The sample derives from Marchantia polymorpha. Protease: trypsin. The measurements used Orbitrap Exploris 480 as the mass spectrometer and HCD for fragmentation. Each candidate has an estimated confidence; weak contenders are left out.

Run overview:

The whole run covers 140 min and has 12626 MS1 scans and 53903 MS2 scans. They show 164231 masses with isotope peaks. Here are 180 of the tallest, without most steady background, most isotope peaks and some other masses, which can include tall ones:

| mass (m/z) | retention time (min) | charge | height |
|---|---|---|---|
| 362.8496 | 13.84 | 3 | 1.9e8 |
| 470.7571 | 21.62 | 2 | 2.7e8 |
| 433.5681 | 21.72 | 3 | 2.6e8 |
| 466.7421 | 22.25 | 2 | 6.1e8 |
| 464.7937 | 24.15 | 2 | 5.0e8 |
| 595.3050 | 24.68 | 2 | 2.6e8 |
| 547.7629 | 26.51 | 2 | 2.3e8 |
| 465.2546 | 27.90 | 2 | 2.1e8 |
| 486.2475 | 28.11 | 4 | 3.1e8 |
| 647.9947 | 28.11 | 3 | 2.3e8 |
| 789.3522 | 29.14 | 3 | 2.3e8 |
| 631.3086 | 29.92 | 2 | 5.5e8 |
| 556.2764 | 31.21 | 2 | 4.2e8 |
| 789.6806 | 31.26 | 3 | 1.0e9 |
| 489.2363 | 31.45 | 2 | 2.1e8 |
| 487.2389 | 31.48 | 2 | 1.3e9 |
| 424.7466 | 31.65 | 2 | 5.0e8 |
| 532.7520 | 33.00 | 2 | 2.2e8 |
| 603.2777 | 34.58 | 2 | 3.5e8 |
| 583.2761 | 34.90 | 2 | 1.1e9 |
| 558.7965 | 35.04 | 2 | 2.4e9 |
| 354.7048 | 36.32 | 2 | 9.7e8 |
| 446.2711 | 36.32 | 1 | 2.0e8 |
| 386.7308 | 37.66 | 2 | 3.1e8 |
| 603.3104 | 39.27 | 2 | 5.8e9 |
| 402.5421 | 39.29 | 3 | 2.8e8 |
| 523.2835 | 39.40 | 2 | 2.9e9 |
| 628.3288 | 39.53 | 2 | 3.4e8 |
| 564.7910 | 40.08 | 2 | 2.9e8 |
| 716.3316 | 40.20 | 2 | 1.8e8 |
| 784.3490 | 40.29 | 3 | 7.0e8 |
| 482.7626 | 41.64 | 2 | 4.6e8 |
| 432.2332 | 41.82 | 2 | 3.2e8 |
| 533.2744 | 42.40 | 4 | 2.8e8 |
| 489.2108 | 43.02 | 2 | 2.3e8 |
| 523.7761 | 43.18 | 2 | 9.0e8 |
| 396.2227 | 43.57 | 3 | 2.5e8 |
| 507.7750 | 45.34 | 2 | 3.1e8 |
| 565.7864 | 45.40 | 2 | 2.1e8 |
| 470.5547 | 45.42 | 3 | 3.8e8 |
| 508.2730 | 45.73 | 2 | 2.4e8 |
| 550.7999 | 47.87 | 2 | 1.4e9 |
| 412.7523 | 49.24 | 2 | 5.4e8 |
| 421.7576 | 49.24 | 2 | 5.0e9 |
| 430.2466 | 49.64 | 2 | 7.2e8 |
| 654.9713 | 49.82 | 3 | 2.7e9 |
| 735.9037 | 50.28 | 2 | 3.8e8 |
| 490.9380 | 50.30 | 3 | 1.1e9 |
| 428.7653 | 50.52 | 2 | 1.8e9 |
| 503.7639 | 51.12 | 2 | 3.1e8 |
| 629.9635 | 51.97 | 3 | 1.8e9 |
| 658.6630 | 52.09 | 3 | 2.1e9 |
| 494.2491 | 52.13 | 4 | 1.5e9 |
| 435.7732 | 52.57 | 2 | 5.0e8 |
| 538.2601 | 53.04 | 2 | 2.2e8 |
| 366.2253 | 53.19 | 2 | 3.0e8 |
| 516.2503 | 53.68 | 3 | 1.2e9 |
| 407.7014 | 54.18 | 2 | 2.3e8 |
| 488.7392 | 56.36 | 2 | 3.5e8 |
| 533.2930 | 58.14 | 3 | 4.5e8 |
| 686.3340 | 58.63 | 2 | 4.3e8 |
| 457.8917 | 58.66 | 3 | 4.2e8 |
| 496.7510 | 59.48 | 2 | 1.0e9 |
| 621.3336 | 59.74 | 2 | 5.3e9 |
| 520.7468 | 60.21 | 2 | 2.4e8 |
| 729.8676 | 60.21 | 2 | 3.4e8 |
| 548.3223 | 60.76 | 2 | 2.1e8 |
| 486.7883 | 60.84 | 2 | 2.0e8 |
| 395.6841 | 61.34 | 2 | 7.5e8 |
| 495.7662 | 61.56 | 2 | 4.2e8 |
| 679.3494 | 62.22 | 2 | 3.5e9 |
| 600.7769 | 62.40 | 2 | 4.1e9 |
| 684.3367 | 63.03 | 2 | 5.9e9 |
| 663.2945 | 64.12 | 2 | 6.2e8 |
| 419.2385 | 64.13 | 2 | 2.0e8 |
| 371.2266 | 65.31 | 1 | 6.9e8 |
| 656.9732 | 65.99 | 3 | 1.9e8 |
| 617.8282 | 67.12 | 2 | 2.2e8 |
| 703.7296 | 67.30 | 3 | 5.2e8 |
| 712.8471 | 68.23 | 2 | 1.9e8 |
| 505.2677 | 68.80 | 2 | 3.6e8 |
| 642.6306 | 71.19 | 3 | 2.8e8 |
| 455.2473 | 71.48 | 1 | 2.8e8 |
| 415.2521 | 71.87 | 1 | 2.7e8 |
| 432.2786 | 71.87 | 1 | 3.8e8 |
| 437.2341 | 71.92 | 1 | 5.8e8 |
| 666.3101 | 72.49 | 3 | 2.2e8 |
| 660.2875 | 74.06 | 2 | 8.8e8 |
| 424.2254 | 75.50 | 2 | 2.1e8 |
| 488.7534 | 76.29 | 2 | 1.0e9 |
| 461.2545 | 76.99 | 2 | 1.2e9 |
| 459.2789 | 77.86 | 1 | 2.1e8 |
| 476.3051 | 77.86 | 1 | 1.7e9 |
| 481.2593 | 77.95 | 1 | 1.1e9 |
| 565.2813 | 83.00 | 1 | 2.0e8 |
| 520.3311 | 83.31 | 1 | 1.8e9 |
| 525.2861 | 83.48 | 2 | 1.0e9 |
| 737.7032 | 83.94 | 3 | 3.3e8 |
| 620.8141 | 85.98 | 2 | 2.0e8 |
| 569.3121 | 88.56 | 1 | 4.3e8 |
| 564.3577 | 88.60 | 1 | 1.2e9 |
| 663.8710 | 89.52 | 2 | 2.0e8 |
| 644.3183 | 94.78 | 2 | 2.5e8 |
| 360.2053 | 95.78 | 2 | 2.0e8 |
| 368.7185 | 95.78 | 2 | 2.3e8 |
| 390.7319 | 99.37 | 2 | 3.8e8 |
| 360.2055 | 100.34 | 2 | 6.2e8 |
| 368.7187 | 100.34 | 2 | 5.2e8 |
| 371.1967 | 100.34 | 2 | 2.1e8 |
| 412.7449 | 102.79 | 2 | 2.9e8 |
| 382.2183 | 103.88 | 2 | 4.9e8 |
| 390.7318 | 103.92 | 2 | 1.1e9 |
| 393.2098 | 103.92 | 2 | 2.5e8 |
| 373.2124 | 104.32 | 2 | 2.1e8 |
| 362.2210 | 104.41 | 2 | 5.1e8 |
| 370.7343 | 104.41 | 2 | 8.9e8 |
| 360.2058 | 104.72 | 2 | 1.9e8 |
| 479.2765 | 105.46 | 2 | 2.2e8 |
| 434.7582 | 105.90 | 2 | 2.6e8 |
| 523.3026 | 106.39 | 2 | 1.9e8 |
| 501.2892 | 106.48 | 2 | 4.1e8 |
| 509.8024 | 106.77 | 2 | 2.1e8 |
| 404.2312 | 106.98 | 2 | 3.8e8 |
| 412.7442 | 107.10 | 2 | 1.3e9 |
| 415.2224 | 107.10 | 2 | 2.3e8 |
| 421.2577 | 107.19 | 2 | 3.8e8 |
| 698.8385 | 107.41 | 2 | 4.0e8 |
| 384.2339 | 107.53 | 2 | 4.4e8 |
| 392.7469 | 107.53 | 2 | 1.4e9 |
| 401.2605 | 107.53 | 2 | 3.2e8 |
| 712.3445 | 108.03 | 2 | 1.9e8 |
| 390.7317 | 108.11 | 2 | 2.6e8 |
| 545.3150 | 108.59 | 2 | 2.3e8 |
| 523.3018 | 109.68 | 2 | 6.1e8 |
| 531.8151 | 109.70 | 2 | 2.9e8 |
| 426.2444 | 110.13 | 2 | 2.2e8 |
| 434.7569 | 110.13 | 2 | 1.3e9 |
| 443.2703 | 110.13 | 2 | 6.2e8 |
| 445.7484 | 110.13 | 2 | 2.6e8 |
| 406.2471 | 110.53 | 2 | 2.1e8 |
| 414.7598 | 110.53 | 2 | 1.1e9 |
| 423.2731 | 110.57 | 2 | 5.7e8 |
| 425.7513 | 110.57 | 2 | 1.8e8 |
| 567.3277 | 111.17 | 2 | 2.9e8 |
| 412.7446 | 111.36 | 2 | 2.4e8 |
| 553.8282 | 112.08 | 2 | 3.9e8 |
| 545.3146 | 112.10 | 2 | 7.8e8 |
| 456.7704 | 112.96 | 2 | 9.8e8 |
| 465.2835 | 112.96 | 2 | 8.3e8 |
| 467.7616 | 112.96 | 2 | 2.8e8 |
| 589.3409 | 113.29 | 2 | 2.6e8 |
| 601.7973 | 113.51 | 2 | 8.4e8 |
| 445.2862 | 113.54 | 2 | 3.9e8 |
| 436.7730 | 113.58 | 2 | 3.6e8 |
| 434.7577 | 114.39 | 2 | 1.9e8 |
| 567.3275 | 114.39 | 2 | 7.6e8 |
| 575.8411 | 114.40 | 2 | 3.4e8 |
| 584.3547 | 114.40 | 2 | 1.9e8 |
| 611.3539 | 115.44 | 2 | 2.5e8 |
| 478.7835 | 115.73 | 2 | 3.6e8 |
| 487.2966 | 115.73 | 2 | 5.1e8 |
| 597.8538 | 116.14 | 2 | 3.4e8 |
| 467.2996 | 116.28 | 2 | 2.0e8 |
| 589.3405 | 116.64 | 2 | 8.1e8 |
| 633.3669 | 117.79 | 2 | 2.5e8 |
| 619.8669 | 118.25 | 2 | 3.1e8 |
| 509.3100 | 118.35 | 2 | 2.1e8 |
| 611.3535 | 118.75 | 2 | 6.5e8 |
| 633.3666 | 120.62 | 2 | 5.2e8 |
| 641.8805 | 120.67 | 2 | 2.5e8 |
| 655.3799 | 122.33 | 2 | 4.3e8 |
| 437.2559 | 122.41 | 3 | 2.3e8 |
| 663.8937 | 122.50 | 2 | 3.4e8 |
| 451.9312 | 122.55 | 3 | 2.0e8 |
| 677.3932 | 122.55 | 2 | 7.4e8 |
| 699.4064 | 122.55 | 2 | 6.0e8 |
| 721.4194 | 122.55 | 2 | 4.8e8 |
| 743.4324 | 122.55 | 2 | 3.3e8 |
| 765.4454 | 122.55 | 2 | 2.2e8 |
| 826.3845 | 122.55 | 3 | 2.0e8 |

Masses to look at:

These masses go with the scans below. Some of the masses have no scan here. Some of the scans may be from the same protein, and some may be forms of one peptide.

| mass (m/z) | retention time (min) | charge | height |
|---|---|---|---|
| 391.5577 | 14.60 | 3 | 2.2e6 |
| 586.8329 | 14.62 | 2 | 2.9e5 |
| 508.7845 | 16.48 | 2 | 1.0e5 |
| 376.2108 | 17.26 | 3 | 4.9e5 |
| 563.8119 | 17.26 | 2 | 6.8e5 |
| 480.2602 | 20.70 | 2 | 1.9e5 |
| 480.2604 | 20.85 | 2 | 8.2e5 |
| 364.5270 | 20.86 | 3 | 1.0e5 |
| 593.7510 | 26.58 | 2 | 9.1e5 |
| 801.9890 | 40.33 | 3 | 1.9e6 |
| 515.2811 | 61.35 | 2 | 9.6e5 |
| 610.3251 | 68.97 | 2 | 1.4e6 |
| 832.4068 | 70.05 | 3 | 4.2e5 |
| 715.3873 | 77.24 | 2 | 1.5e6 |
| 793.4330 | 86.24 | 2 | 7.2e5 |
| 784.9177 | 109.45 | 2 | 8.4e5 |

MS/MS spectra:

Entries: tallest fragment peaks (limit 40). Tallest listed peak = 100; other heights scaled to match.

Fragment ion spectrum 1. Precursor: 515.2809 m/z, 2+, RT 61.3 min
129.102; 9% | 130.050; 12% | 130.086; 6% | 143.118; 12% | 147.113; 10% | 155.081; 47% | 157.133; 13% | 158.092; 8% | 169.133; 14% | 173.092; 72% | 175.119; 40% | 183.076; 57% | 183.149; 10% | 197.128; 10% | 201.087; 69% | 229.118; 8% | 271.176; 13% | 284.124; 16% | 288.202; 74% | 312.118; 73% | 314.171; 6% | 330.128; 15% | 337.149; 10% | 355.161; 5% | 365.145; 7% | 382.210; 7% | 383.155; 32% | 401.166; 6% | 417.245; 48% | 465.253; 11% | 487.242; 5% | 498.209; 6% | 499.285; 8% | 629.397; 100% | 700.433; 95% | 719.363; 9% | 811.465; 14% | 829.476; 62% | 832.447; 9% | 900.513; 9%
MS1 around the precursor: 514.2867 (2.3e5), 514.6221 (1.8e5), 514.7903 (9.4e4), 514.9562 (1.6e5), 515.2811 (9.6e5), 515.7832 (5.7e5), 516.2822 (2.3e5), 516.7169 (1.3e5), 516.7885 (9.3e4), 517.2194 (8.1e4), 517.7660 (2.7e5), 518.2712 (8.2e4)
Potential peptides: {"EAEAIVELR": "almost certain"}
Annotation:
m/z 158.092: y1-NH3
m/z 173.092: a2
m/z 175.119: y1
m/z 183.076: b2-H2O
m/z 201.087: b2
m/z 229.118: internal VE
m/z 271.176: y2-NH3
m/z 288.202: y2
m/z 312.118: b3-H2O
m/z 314.171: internal EAI
m/z 330.128: b3
m/z 383.155: b4-H2O
m/z 401.166: b4
m/z 417.245: y3
m/z 499.285: y4-NH3
m/z 629.397: y5
m/z 700.433: y6
m/z 811.465: y7-H2O
m/z 829.476: y7
m/z 900.513: y8

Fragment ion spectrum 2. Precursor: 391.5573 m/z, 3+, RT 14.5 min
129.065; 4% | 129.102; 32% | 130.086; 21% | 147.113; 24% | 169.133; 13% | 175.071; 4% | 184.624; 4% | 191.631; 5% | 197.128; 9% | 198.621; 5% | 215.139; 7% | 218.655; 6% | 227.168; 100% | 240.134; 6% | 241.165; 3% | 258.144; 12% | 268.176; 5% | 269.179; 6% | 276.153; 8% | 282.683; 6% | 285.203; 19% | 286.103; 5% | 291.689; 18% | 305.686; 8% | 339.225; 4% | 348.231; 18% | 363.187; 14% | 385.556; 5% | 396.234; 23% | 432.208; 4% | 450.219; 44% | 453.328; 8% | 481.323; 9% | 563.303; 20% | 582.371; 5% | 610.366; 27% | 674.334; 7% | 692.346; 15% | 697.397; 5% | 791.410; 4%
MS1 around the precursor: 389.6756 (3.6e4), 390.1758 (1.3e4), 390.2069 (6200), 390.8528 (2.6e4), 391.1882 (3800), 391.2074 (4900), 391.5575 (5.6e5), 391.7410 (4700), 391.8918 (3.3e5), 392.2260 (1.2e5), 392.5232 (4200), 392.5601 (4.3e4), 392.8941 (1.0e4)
Potential peptides: {"RKPVEISSEK": "almost certain"}
Annotation:
m/z 129.102: y1-H2O
m/z 130.086: y1-NH3
m/z 147.113: y1
m/z 169.133: internal PV-CO
m/z 175.071: internal SS
m/z 191.631: b3^2+
m/z 197.128: internal PV
m/z 241.165: b4^2+
m/z 258.144: y2-H2O
m/z 268.176: b2-NH3
m/z 276.153: y2
m/z 285.203: b2
m/z 305.686: b5^2+
m/z 363.187: y3
m/z 385.556: prec-H2O^3+
m/z 432.208: y4-H2O
m/z 450.219: y4
m/z 453.328: a4
m/z 481.323: b4
m/z 563.303: y5
m/z 582.371: a5
m/z 610.366: b5
m/z 674.334: y6-H2O
m/z 692.346: y6
m/z 791.410: y7

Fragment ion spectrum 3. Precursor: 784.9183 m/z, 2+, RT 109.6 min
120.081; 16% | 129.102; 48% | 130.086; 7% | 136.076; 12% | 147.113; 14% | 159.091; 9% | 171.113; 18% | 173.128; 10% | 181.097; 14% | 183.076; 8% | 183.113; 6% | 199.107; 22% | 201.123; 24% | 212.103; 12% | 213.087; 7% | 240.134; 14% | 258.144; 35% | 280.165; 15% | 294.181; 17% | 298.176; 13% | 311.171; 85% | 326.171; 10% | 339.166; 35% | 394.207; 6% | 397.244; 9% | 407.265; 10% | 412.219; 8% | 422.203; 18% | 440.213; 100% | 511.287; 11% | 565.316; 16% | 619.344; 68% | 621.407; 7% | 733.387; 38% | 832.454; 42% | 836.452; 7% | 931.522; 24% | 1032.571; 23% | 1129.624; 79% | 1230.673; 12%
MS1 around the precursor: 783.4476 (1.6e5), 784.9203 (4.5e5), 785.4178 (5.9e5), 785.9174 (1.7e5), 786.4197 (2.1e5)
Potential peptides: {"[-17.0265]-QAGVTPTVVNPDLFK": "almost certain"}
Annotation:
m/z 120.081: imm(F)
m/z 129.102: y1-H2O
m/z 130.086: y1-NH3
m/z 147.113: y1
m/z 171.113: internal TP-CO
m/z 173.128: internal VT-CO
m/z 181.097: internal TP-H2O
m/z 183.076: b2
m/z 183.113: internal VT-H2O
m/z 199.107: internal TP
m/z 201.123: internal VT
m/z 212.103: a3
m/z 213.087: internal PD
m/z 240.134: internal GVT-H2O
m/z 258.144: internal GVT
m/z 280.165: internal VTP-H2O
m/z 294.181: y2
m/z 298.176: internal VTP
m/z 311.171: a4
m/z 326.171: internal PDL
m/z 339.166: b4
m/z 397.244: internal PTVV
m/z 407.265: y3
m/z 412.219: a5
m/z 422.203: b5-H2O
m/z 440.213: b5
m/z 511.287: internal PTVVN
m/z 565.316: y10^2+
m/z 619.344: y5
m/z 733.387: y6
m/z 832.454: y7
m/z 836.452: b9
m/z 931.522: y8
m/z 1032.571: y9
m/z 1129.624: y10
m/z 1230.673: y11

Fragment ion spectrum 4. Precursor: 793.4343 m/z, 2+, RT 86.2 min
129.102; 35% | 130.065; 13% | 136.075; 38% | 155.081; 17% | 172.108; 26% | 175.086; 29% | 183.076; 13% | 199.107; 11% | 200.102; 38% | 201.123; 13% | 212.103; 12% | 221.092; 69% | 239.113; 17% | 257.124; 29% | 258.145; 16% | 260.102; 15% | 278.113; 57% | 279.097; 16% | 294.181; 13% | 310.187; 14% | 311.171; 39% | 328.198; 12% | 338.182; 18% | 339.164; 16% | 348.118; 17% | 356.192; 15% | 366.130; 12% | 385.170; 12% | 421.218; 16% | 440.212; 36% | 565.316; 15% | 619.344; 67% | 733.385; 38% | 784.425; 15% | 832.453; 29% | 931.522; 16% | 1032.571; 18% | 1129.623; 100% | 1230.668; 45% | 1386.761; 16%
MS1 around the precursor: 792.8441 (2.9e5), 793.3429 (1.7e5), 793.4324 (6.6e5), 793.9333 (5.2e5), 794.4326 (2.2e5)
Against scan 3, this peptide measures about 17.03 Da heavier. Recurring here: that scan's y5, y6, y7, y8, y9, y10, y10^2+ and y11. Moved by the same mass: scan 3's b2 to 200.102, b4 to 356.192.
Potential peptides: {"QAGVTPTVVNPDLFK": "almost certain"}
Annotation:
m/z 129.102: y1-H2O
m/z 172.108: a2
m/z 183.076: b2-NH3
m/z 199.107: internal TP
m/z 200.102: b2
m/z 201.123: internal VT
m/z 212.103: internal NP
m/z 239.113: b3-H2O
m/z 257.124: b3
m/z 258.145: internal GVT
m/z 294.181: y2
m/z 311.171: internal VNP
m/z 328.198: a4
m/z 338.182: b4-H2O
m/z 339.164: b4-NH3
m/z 356.192: b4
m/z 440.212: b5-NH3
m/z 565.316: y10^2+
m/z 619.344: y5
m/z 733.385: y6
m/z 784.425: prec-H2O^2+
m/z 832.453: y7
m/z 931.522: y8
m/z 1032.571: y9
m/z 1129.623: y10
m/z 1230.668: y11
m/z 1386.761: y13

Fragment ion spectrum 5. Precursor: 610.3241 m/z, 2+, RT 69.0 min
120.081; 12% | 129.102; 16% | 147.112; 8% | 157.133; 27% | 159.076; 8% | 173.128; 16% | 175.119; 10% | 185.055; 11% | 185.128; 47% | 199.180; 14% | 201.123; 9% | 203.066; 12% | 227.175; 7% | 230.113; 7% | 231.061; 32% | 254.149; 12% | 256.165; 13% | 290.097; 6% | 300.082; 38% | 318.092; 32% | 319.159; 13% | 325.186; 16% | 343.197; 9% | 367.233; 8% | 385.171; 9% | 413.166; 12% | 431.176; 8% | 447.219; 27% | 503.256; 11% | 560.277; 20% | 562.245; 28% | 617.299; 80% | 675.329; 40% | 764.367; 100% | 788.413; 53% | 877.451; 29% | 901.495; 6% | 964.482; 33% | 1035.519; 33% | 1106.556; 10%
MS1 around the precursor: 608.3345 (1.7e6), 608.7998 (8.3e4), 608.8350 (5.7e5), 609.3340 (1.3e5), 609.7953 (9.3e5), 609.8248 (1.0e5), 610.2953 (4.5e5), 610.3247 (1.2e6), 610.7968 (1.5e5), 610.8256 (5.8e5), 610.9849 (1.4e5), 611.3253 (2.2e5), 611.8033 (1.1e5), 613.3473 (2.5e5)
Potential peptides: {"LAASLFGGPSGSR": "almost certain"}
Annotation:
m/z 120.081: imm(F)
m/z 157.133: a2
m/z 159.076: internal AS
m/z 173.128: internal SL-CO
m/z 175.119: y1
m/z 185.128: b2
m/z 201.123: internal SL
m/z 230.113: internal AAS
m/z 256.165: b3
m/z 325.186: b4-H2O
m/z 343.197: b4
m/z 503.256: y5
m/z 560.277: y6
m/z 617.299: y7
m/z 764.367: y8
m/z 877.451: y9
m/z 964.482: y10
m/z 1035.519: y11
m/z 1106.556: y12
Apparently also in the isolation window: DDSIILDGAGDK/2 at m/z 609.80, with y1 147.112, b2 231.061, b3 318.092, y3 319.159, b4 431.176, y5 447.219, y6 562.245, y7 675.329, y8 788.413, y9 901.495

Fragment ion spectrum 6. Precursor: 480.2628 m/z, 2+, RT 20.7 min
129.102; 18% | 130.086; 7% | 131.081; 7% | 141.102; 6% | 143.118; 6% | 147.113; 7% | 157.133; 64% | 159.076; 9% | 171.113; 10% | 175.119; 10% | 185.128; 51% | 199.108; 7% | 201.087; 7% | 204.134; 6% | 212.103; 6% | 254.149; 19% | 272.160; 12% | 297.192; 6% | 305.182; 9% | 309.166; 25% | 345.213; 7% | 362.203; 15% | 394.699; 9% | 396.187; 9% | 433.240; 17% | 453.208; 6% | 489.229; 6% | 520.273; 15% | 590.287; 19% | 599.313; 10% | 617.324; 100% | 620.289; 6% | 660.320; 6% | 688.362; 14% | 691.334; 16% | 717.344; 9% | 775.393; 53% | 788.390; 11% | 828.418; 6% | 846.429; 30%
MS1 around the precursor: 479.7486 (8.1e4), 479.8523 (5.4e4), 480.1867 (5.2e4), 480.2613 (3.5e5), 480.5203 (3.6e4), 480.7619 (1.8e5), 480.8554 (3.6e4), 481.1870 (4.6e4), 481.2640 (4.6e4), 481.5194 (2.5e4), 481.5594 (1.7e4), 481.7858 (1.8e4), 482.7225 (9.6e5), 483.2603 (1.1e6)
Potential peptides: {"IASAPSAGTGK": "almost certain"}
Annotation:
m/z 129.102: y1-H2O
m/z 130.086: y1-NH3
m/z 131.081: internal AS-CO
m/z 147.113: y1
m/z 157.133: a2
m/z 159.076: internal AS
m/z 185.128: b2
m/z 204.134: y2
m/z 254.149: b3-H2O
m/z 272.160: b3
m/z 305.182: y3
m/z 309.166: y7^2+
m/z 362.203: y4
m/z 433.240: y5
m/z 520.273: y6
m/z 599.313: y7-H2O
m/z 617.324: y7
m/z 688.362: y8
m/z 775.393: y9
m/z 828.418: y10-H2O
m/z 846.429: y10

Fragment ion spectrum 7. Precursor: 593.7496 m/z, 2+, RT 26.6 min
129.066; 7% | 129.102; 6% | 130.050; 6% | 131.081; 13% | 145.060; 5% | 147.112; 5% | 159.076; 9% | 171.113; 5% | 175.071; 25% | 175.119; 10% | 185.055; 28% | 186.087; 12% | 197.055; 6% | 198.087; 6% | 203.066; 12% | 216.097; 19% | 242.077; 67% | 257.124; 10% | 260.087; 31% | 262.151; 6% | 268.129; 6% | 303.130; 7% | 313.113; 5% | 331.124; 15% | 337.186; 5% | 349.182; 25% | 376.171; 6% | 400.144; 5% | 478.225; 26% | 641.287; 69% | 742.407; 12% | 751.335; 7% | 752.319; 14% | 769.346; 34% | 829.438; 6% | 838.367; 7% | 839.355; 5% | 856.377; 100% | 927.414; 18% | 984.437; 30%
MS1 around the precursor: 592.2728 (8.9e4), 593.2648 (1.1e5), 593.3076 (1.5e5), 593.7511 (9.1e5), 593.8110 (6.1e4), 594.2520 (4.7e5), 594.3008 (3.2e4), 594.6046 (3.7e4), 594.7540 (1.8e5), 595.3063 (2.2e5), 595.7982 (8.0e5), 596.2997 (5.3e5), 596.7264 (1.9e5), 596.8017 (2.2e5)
Potential peptides: {"DSGASQYESSR": "almost certain"}
Annotation:
m/z 129.066: internal GA
m/z 131.081: internal AS-CO
m/z 145.060: internal SG
m/z 159.076: internal AS
m/z 175.071: a2
m/z 175.119: y1
m/z 185.055: b2-H2O
m/z 198.087: internal SQ-H2O
m/z 203.066: b2
m/z 216.097: internal SQ
m/z 242.077: b3-H2O
m/z 260.087: b3
m/z 262.151: y2
m/z 303.130: a4
m/z 313.113: b4-H2O
m/z 331.124: b4
m/z 349.182: y3
m/z 376.171: y6-H2O^2+
m/z 400.144: b5-H2O
m/z 478.225: y4
m/z 641.287: y5
m/z 751.335: y6-H2O
m/z 752.319: y6-NH3
m/z 769.346: y6
m/z 838.367: y7-H2O
m/z 839.355: y7-NH3
m/z 856.377: y7
m/z 927.414: y8
m/z 984.437: y9

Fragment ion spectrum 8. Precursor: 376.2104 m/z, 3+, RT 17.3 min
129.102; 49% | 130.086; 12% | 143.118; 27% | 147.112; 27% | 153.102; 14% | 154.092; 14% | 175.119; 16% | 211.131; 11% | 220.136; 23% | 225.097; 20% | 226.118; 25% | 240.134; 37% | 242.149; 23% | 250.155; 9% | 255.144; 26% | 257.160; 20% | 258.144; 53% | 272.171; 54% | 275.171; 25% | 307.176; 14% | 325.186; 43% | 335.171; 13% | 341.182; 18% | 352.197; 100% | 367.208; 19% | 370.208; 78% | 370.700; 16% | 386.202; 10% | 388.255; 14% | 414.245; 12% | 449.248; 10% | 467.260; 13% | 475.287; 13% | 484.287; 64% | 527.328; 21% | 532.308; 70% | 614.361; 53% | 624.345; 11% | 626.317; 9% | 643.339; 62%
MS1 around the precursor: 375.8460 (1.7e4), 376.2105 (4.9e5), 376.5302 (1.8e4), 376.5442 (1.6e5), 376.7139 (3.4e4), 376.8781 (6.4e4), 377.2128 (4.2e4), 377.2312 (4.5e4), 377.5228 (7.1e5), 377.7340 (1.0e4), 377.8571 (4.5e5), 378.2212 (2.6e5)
Potential peptides: {"KGPSPQGSLQK": "almost certain"}
Annotation:
m/z 129.102: y1-H2O
m/z 130.086: y1-NH3
m/z 147.112: y1
m/z 226.118: internal PQ
m/z 242.149: internal LQ
m/z 257.160: y2-H2O
m/z 258.144: y2-NH3
m/z 275.171: y2
m/z 352.197: b4-H2O
m/z 370.208: b4
m/z 370.700: y7-NH3^2+
m/z 386.202: internal QGSL
m/z 388.255: y3
m/z 449.248: b5-H2O
m/z 467.260: b5
m/z 475.287: y4
m/z 532.308: y5
m/z 643.339: y6-NH3

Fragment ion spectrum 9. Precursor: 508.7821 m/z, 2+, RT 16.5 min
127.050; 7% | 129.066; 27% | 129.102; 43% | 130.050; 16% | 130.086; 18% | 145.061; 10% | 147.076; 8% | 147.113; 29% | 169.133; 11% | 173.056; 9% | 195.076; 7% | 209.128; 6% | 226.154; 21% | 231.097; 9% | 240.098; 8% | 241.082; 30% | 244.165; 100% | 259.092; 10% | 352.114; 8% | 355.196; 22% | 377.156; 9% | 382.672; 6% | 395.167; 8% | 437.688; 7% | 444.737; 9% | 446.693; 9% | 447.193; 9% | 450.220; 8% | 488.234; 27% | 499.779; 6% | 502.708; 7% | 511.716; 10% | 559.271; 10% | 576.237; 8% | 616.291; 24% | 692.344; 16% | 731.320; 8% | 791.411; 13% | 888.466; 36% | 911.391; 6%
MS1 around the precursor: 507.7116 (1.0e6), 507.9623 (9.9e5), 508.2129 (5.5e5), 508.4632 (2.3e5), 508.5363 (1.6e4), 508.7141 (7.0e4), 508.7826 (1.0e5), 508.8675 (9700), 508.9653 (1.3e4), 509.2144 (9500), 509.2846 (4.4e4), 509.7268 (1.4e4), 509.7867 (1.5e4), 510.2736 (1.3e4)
Against scan 2, this peptide measures about 156.10 Da lighter. Shared peaks include that scan's y1, y4, y6 and y7.
Potential peptides: {"KPVEISSEK": "almost certain"}
Annotation:
m/z 129.102: y1-H2O
m/z 130.086: y1-NH3
m/z 147.113: y1
m/z 209.128: b2-NH3
m/z 226.154: b2
m/z 444.737: y8^2+
m/z 450.220: y4
m/z 499.779: prec-H2O^2+
m/z 692.344: y6
m/z 791.411: y7
m/z 888.466: y8

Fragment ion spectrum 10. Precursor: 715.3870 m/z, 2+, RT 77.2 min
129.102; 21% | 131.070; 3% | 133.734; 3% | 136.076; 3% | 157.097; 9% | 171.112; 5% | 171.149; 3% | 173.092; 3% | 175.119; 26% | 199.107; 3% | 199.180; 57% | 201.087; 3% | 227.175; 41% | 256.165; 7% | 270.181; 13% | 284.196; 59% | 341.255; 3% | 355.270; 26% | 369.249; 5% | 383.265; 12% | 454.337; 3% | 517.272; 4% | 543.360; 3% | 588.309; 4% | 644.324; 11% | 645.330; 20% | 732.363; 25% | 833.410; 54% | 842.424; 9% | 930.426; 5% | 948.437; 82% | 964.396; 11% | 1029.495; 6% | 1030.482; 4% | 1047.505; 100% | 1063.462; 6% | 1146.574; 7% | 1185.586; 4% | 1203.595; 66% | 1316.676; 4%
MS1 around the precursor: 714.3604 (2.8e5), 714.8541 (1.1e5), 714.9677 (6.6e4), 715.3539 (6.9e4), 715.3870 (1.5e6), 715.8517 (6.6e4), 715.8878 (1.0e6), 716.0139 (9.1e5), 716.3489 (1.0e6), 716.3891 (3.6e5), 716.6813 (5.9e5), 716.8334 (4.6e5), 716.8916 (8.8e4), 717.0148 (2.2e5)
Potential peptides: {"LLGVVDTSGANLDR": "almost certain"}
Annotation:
m/z 129.102: internal GV-CO
m/z 157.097: internal GV
m/z 171.112: internal LG
m/z 175.119: y1
m/z 199.180: a2
m/z 227.175: b2
m/z 256.165: internal GVV
m/z 270.181: internal LGV
m/z 284.196: b3
m/z 355.270: a4
m/z 369.249: internal LGVV
m/z 383.265: b4
m/z 517.272: y4
m/z 588.309: y5
m/z 645.330: y6
m/z 732.363: y7
m/z 833.410: y8
m/z 930.426: y9-H2O
m/z 948.437: y9
m/z 1029.495: y10-H2O
m/z 1030.482: y10-NH3
m/z 1047.505: y10
m/z 1146.574: y11
m/z 1185.586: y12-H2O
m/z 1203.595: y12
m/z 1316.676: y13

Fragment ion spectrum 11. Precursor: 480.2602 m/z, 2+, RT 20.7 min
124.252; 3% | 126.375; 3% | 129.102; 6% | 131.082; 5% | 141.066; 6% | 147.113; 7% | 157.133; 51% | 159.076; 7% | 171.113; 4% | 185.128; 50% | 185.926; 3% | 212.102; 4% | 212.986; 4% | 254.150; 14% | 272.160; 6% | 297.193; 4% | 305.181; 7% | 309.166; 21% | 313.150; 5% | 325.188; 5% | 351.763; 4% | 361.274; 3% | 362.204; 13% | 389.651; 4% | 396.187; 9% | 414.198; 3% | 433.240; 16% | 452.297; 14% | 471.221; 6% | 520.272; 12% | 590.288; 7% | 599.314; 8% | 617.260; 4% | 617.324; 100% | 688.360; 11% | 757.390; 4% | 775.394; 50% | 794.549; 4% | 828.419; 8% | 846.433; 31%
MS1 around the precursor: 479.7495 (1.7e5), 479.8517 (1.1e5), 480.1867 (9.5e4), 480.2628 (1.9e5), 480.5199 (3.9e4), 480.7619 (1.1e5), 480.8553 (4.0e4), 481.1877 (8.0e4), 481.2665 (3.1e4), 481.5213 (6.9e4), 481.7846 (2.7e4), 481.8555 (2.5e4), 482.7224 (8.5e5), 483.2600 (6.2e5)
Same precursor as scan 6 and at about the same time. Shared peaks include that scan's y4, y5, y6, y7, y7^2+, y8, y9 and y10.
Potential peptides: {"IASAPSAGTGK": "almost certain"}
Annotation:
m/z 129.102: y1-H2O
m/z 131.082: internal AS-CO
m/z 141.066: internal AS-H2O
m/z 147.113: y1
m/z 157.133: a2
m/z 159.076: internal AS
m/z 185.128: b2
m/z 254.150: b3-H2O
m/z 272.160: b3
m/z 305.181: y3
m/z 309.166: y7^2+
m/z 313.150: internal PSAG
m/z 325.188: b4-H2O
m/z 362.204: y4
m/z 414.198: internal PSAGT
m/z 433.240: y5
m/z 471.221: internal PSAGTG
m/z 520.272: y6
m/z 599.314: y7-H2O
m/z 617.324: y7
m/z 688.360: y8
m/z 757.390: y9-H2O
m/z 775.394: y9
m/z 828.419: y10-H2O
m/z 846.433: y10

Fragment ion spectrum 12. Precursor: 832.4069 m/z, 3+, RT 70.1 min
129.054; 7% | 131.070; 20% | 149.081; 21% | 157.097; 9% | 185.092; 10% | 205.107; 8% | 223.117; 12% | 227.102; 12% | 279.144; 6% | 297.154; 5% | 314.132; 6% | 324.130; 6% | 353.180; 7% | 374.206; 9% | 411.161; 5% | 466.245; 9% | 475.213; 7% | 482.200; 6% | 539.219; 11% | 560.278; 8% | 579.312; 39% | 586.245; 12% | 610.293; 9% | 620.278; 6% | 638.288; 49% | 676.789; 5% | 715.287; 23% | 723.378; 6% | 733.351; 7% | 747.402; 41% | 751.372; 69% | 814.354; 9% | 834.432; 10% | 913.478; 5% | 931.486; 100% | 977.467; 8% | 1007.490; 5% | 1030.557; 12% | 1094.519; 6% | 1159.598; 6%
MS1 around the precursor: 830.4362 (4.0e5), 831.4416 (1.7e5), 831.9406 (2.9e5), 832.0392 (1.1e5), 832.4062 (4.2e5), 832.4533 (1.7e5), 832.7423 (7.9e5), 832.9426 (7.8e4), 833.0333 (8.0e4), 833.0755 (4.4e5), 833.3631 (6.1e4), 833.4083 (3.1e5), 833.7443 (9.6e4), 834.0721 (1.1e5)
Potential peptides: {"ADHSAGVIPESSGQEVPSPAPSFTK": "almost certain"}
Annotation:
m/z 157.097: internal GV
m/z 185.092: internal PS
m/z 227.102: internal PE
m/z 314.132: internal PES
m/z 324.130: b3
m/z 353.180: internal PSPA
m/z 374.206: y7^2+
m/z 411.161: b4
m/z 466.245: y9^2+
m/z 482.200: b5
m/z 539.219: b6
m/z 579.312: y5
m/z 586.245: internal PESSGQ
m/z 610.293: a7
m/z 620.278: b7-H2O
m/z 638.288: b7
m/z 723.378: a8
m/z 747.402: y7
m/z 751.372: b8
m/z 834.432: y8
m/z 913.478: y9-H2O
m/z 931.486: y9
m/z 977.467: b10
m/z 1030.557: y10
m/z 1159.598: y11

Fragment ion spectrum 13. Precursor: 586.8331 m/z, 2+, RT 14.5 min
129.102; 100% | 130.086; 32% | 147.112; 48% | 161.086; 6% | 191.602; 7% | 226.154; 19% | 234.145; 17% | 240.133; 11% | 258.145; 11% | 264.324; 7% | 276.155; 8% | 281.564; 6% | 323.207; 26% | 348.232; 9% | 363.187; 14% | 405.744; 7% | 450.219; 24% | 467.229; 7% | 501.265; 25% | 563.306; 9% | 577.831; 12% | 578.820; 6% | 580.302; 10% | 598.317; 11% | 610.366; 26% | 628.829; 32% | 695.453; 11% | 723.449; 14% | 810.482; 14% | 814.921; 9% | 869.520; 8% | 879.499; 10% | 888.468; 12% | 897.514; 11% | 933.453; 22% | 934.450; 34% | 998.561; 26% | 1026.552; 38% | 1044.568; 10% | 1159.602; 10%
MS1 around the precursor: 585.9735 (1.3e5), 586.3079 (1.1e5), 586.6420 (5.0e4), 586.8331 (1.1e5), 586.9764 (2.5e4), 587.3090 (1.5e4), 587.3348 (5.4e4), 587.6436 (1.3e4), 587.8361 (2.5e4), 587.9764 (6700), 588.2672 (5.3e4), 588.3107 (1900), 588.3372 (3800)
The same neutral mass as scan 2, at another charge and at about the same time. The peaks in common include scan 2's b5, y1, y2, y3, y4 and y5.
Potential peptides: {"RKPVEISSEK": "almost certain"}
Annotation:
m/z 129.102: y1-H2O
m/z 130.086: y1-NH3
m/z 147.112: y1
m/z 226.154: internal KP
m/z 258.145: y2-H2O
m/z 276.155: y2
m/z 363.187: y3
m/z 405.744: b7^2+
m/z 450.219: y4
m/z 563.306: y5
m/z 577.831: prec-H2O^2+
m/z 610.366: b5
m/z 695.453: a6
m/z 723.449: b6
m/z 810.482: b7
m/z 869.520: a8
m/z 879.499: b8-H2O
m/z 888.468: y8
m/z 897.514: b8
m/z 998.561: a9
m/z 1026.552: b9

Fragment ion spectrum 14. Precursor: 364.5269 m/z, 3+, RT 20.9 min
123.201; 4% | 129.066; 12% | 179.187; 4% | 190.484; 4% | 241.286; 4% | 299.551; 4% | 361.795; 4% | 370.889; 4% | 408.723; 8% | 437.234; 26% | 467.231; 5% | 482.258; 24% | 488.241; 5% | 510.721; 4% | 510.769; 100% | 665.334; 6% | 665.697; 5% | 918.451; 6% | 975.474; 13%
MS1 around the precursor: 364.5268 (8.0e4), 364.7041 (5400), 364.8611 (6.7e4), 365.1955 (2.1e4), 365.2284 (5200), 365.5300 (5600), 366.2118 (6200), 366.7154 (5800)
Potential peptides: no confident match

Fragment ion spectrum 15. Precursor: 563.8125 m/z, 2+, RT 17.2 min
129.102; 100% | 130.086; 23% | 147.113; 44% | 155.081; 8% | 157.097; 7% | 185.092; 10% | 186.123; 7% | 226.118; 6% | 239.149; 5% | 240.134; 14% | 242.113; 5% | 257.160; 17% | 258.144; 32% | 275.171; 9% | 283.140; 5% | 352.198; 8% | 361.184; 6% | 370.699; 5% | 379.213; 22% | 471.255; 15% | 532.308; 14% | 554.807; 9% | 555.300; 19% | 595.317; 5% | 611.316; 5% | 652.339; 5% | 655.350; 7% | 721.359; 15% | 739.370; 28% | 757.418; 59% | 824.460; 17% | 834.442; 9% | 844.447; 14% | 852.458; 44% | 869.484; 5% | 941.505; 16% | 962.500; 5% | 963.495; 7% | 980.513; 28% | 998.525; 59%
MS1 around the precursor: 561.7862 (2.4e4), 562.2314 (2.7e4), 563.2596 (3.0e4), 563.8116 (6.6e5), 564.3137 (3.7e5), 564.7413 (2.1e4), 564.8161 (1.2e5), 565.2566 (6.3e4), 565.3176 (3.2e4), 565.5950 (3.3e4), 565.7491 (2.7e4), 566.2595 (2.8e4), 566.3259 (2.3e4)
Same neutral mass as scan 8, in a different charge state and at about the same time. The peaks in common include scan 8's y1, y2 and y5.
Potential peptides: {"KGPSPQGSLQK": "almost certain"}
Annotation:
m/z 129.102: y1-H2O
m/z 130.086: y1-NH3
m/z 147.113: y1
m/z 155.081: internal GP
m/z 157.097: internal PS-CO
m/z 185.092: internal PS
m/z 186.123: b2
m/z 226.118: internal PQ
m/z 242.113: internal GPS
m/z 257.160: y2-H2O
m/z 258.144: y2-NH3
m/z 275.171: y2
m/z 283.140: internal PQG
m/z 352.198: b4-H2O
m/z 361.184: b8-H2O^2+
m/z 370.699: y7-NH3^2+
m/z 379.213: y7^2+
m/z 471.255: y9^2+
m/z 532.308: y5
m/z 554.807: prec-H2O^2+
m/z 555.300: prec-NH3^2+
m/z 595.317: b6
m/z 611.316: internal PQGSLQ
m/z 652.339: b7
m/z 721.359: b8-H2O
m/z 739.370: b8
m/z 757.418: y7
m/z 824.460: a9
m/z 834.442: b9-H2O
m/z 844.447: y8
m/z 852.458: b9
m/z 941.505: y9
m/z 962.500: b10-H2O
m/z 963.495: b10-NH3
m/z 980.513: b10
m/z 998.525: y10

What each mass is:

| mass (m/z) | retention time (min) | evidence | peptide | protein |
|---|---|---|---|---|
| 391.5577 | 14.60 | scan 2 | RKPVEISSEK | Clathrin/coatomer adaptor adaptin-like N-terminal domain-containing protein (A0AAF6B8C6) |
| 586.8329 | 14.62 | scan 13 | RKPVEISSEK | Clathrin/coatomer adaptor adaptin-like N-terminal domain-containing protein (A0AAF6B8C6) |
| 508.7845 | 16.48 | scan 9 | KPVEISSEK | Clathrin/coatomer adaptor adaptin-like N-terminal domain-containing protein (A0AAF6B8C6) |
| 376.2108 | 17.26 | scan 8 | KGPSPQGSLQK | Clathrin/coatomer adaptor adaptin-like N-terminal domain-containing protein (A0AAF6B8C6) |
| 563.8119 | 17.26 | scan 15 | KGPSPQGSLQK | Clathrin/coatomer adaptor adaptin-like N-terminal domain-containing protein (A0AAF6B8C6) |
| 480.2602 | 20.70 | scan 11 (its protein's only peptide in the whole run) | IASAPSAGTGK | fumarate hydratase (A0A176VTA3) (rests on one peptide) |
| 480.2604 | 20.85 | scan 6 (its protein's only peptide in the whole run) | IASAPSAGTGK | fumarate hydratase (A0A176VTA3) (rests on one peptide) |
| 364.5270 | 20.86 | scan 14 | unassigned | - |
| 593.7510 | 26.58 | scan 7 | DSGASQYESSR | Clathrin/coatomer adaptor adaptin-like N-terminal domain-containing protein (A0AAF6B8C6) |
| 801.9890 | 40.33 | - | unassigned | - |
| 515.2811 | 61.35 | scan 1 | EAEAIVELR | CP-type G domain-containing protein (A0AAF6BTU2) |
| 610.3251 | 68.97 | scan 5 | LAASLFGGPSGSR | Clathrin/coatomer adaptor adaptin-like N-terminal domain-containing protein (A0AAF6B8C6) |
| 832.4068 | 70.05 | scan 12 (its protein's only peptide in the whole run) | ADHSAGVIPESSGQEVPSPAPSFTK | DUF676 domain-containing protein (A0A176VGA8) (rests on one peptide) |
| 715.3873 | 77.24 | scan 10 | LLGVVDTSGANLDR | CP-type G domain-containing protein (A0AAF6BTU2) |
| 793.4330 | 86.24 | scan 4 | QAGVTPTVVNPDLFK | Clathrin/coatomer adaptor adaptin-like N-terminal domain-containing protein (A0AAF6B8C6) |
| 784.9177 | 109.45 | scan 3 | [-17.0265]-QAGVTPTVVNPDLFK | Clathrin/coatomer adaptor adaptin-like N-terminal domain-containing protein (A0AAF6B8C6) |

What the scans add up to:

- Scans 1 and 10: 2 peptides of CP-type G domain-containing protein (Mp_6g19500, A0AAF6BTU2). These scans cover residues 282-290 and 597-610 of its 694 residues.
- Scans 2, 3, 4, 5, 7, 8, 9, 13 and 15: 6 peptides of Clathrin/coatomer adaptor adaptin-like N-terminal domain-containing protein (Mp_4g10170, A0AAF6B8C6). These scans cover residues 758-768, 773-782, 785-797, 957-967 and 973-987 of its 991 residues.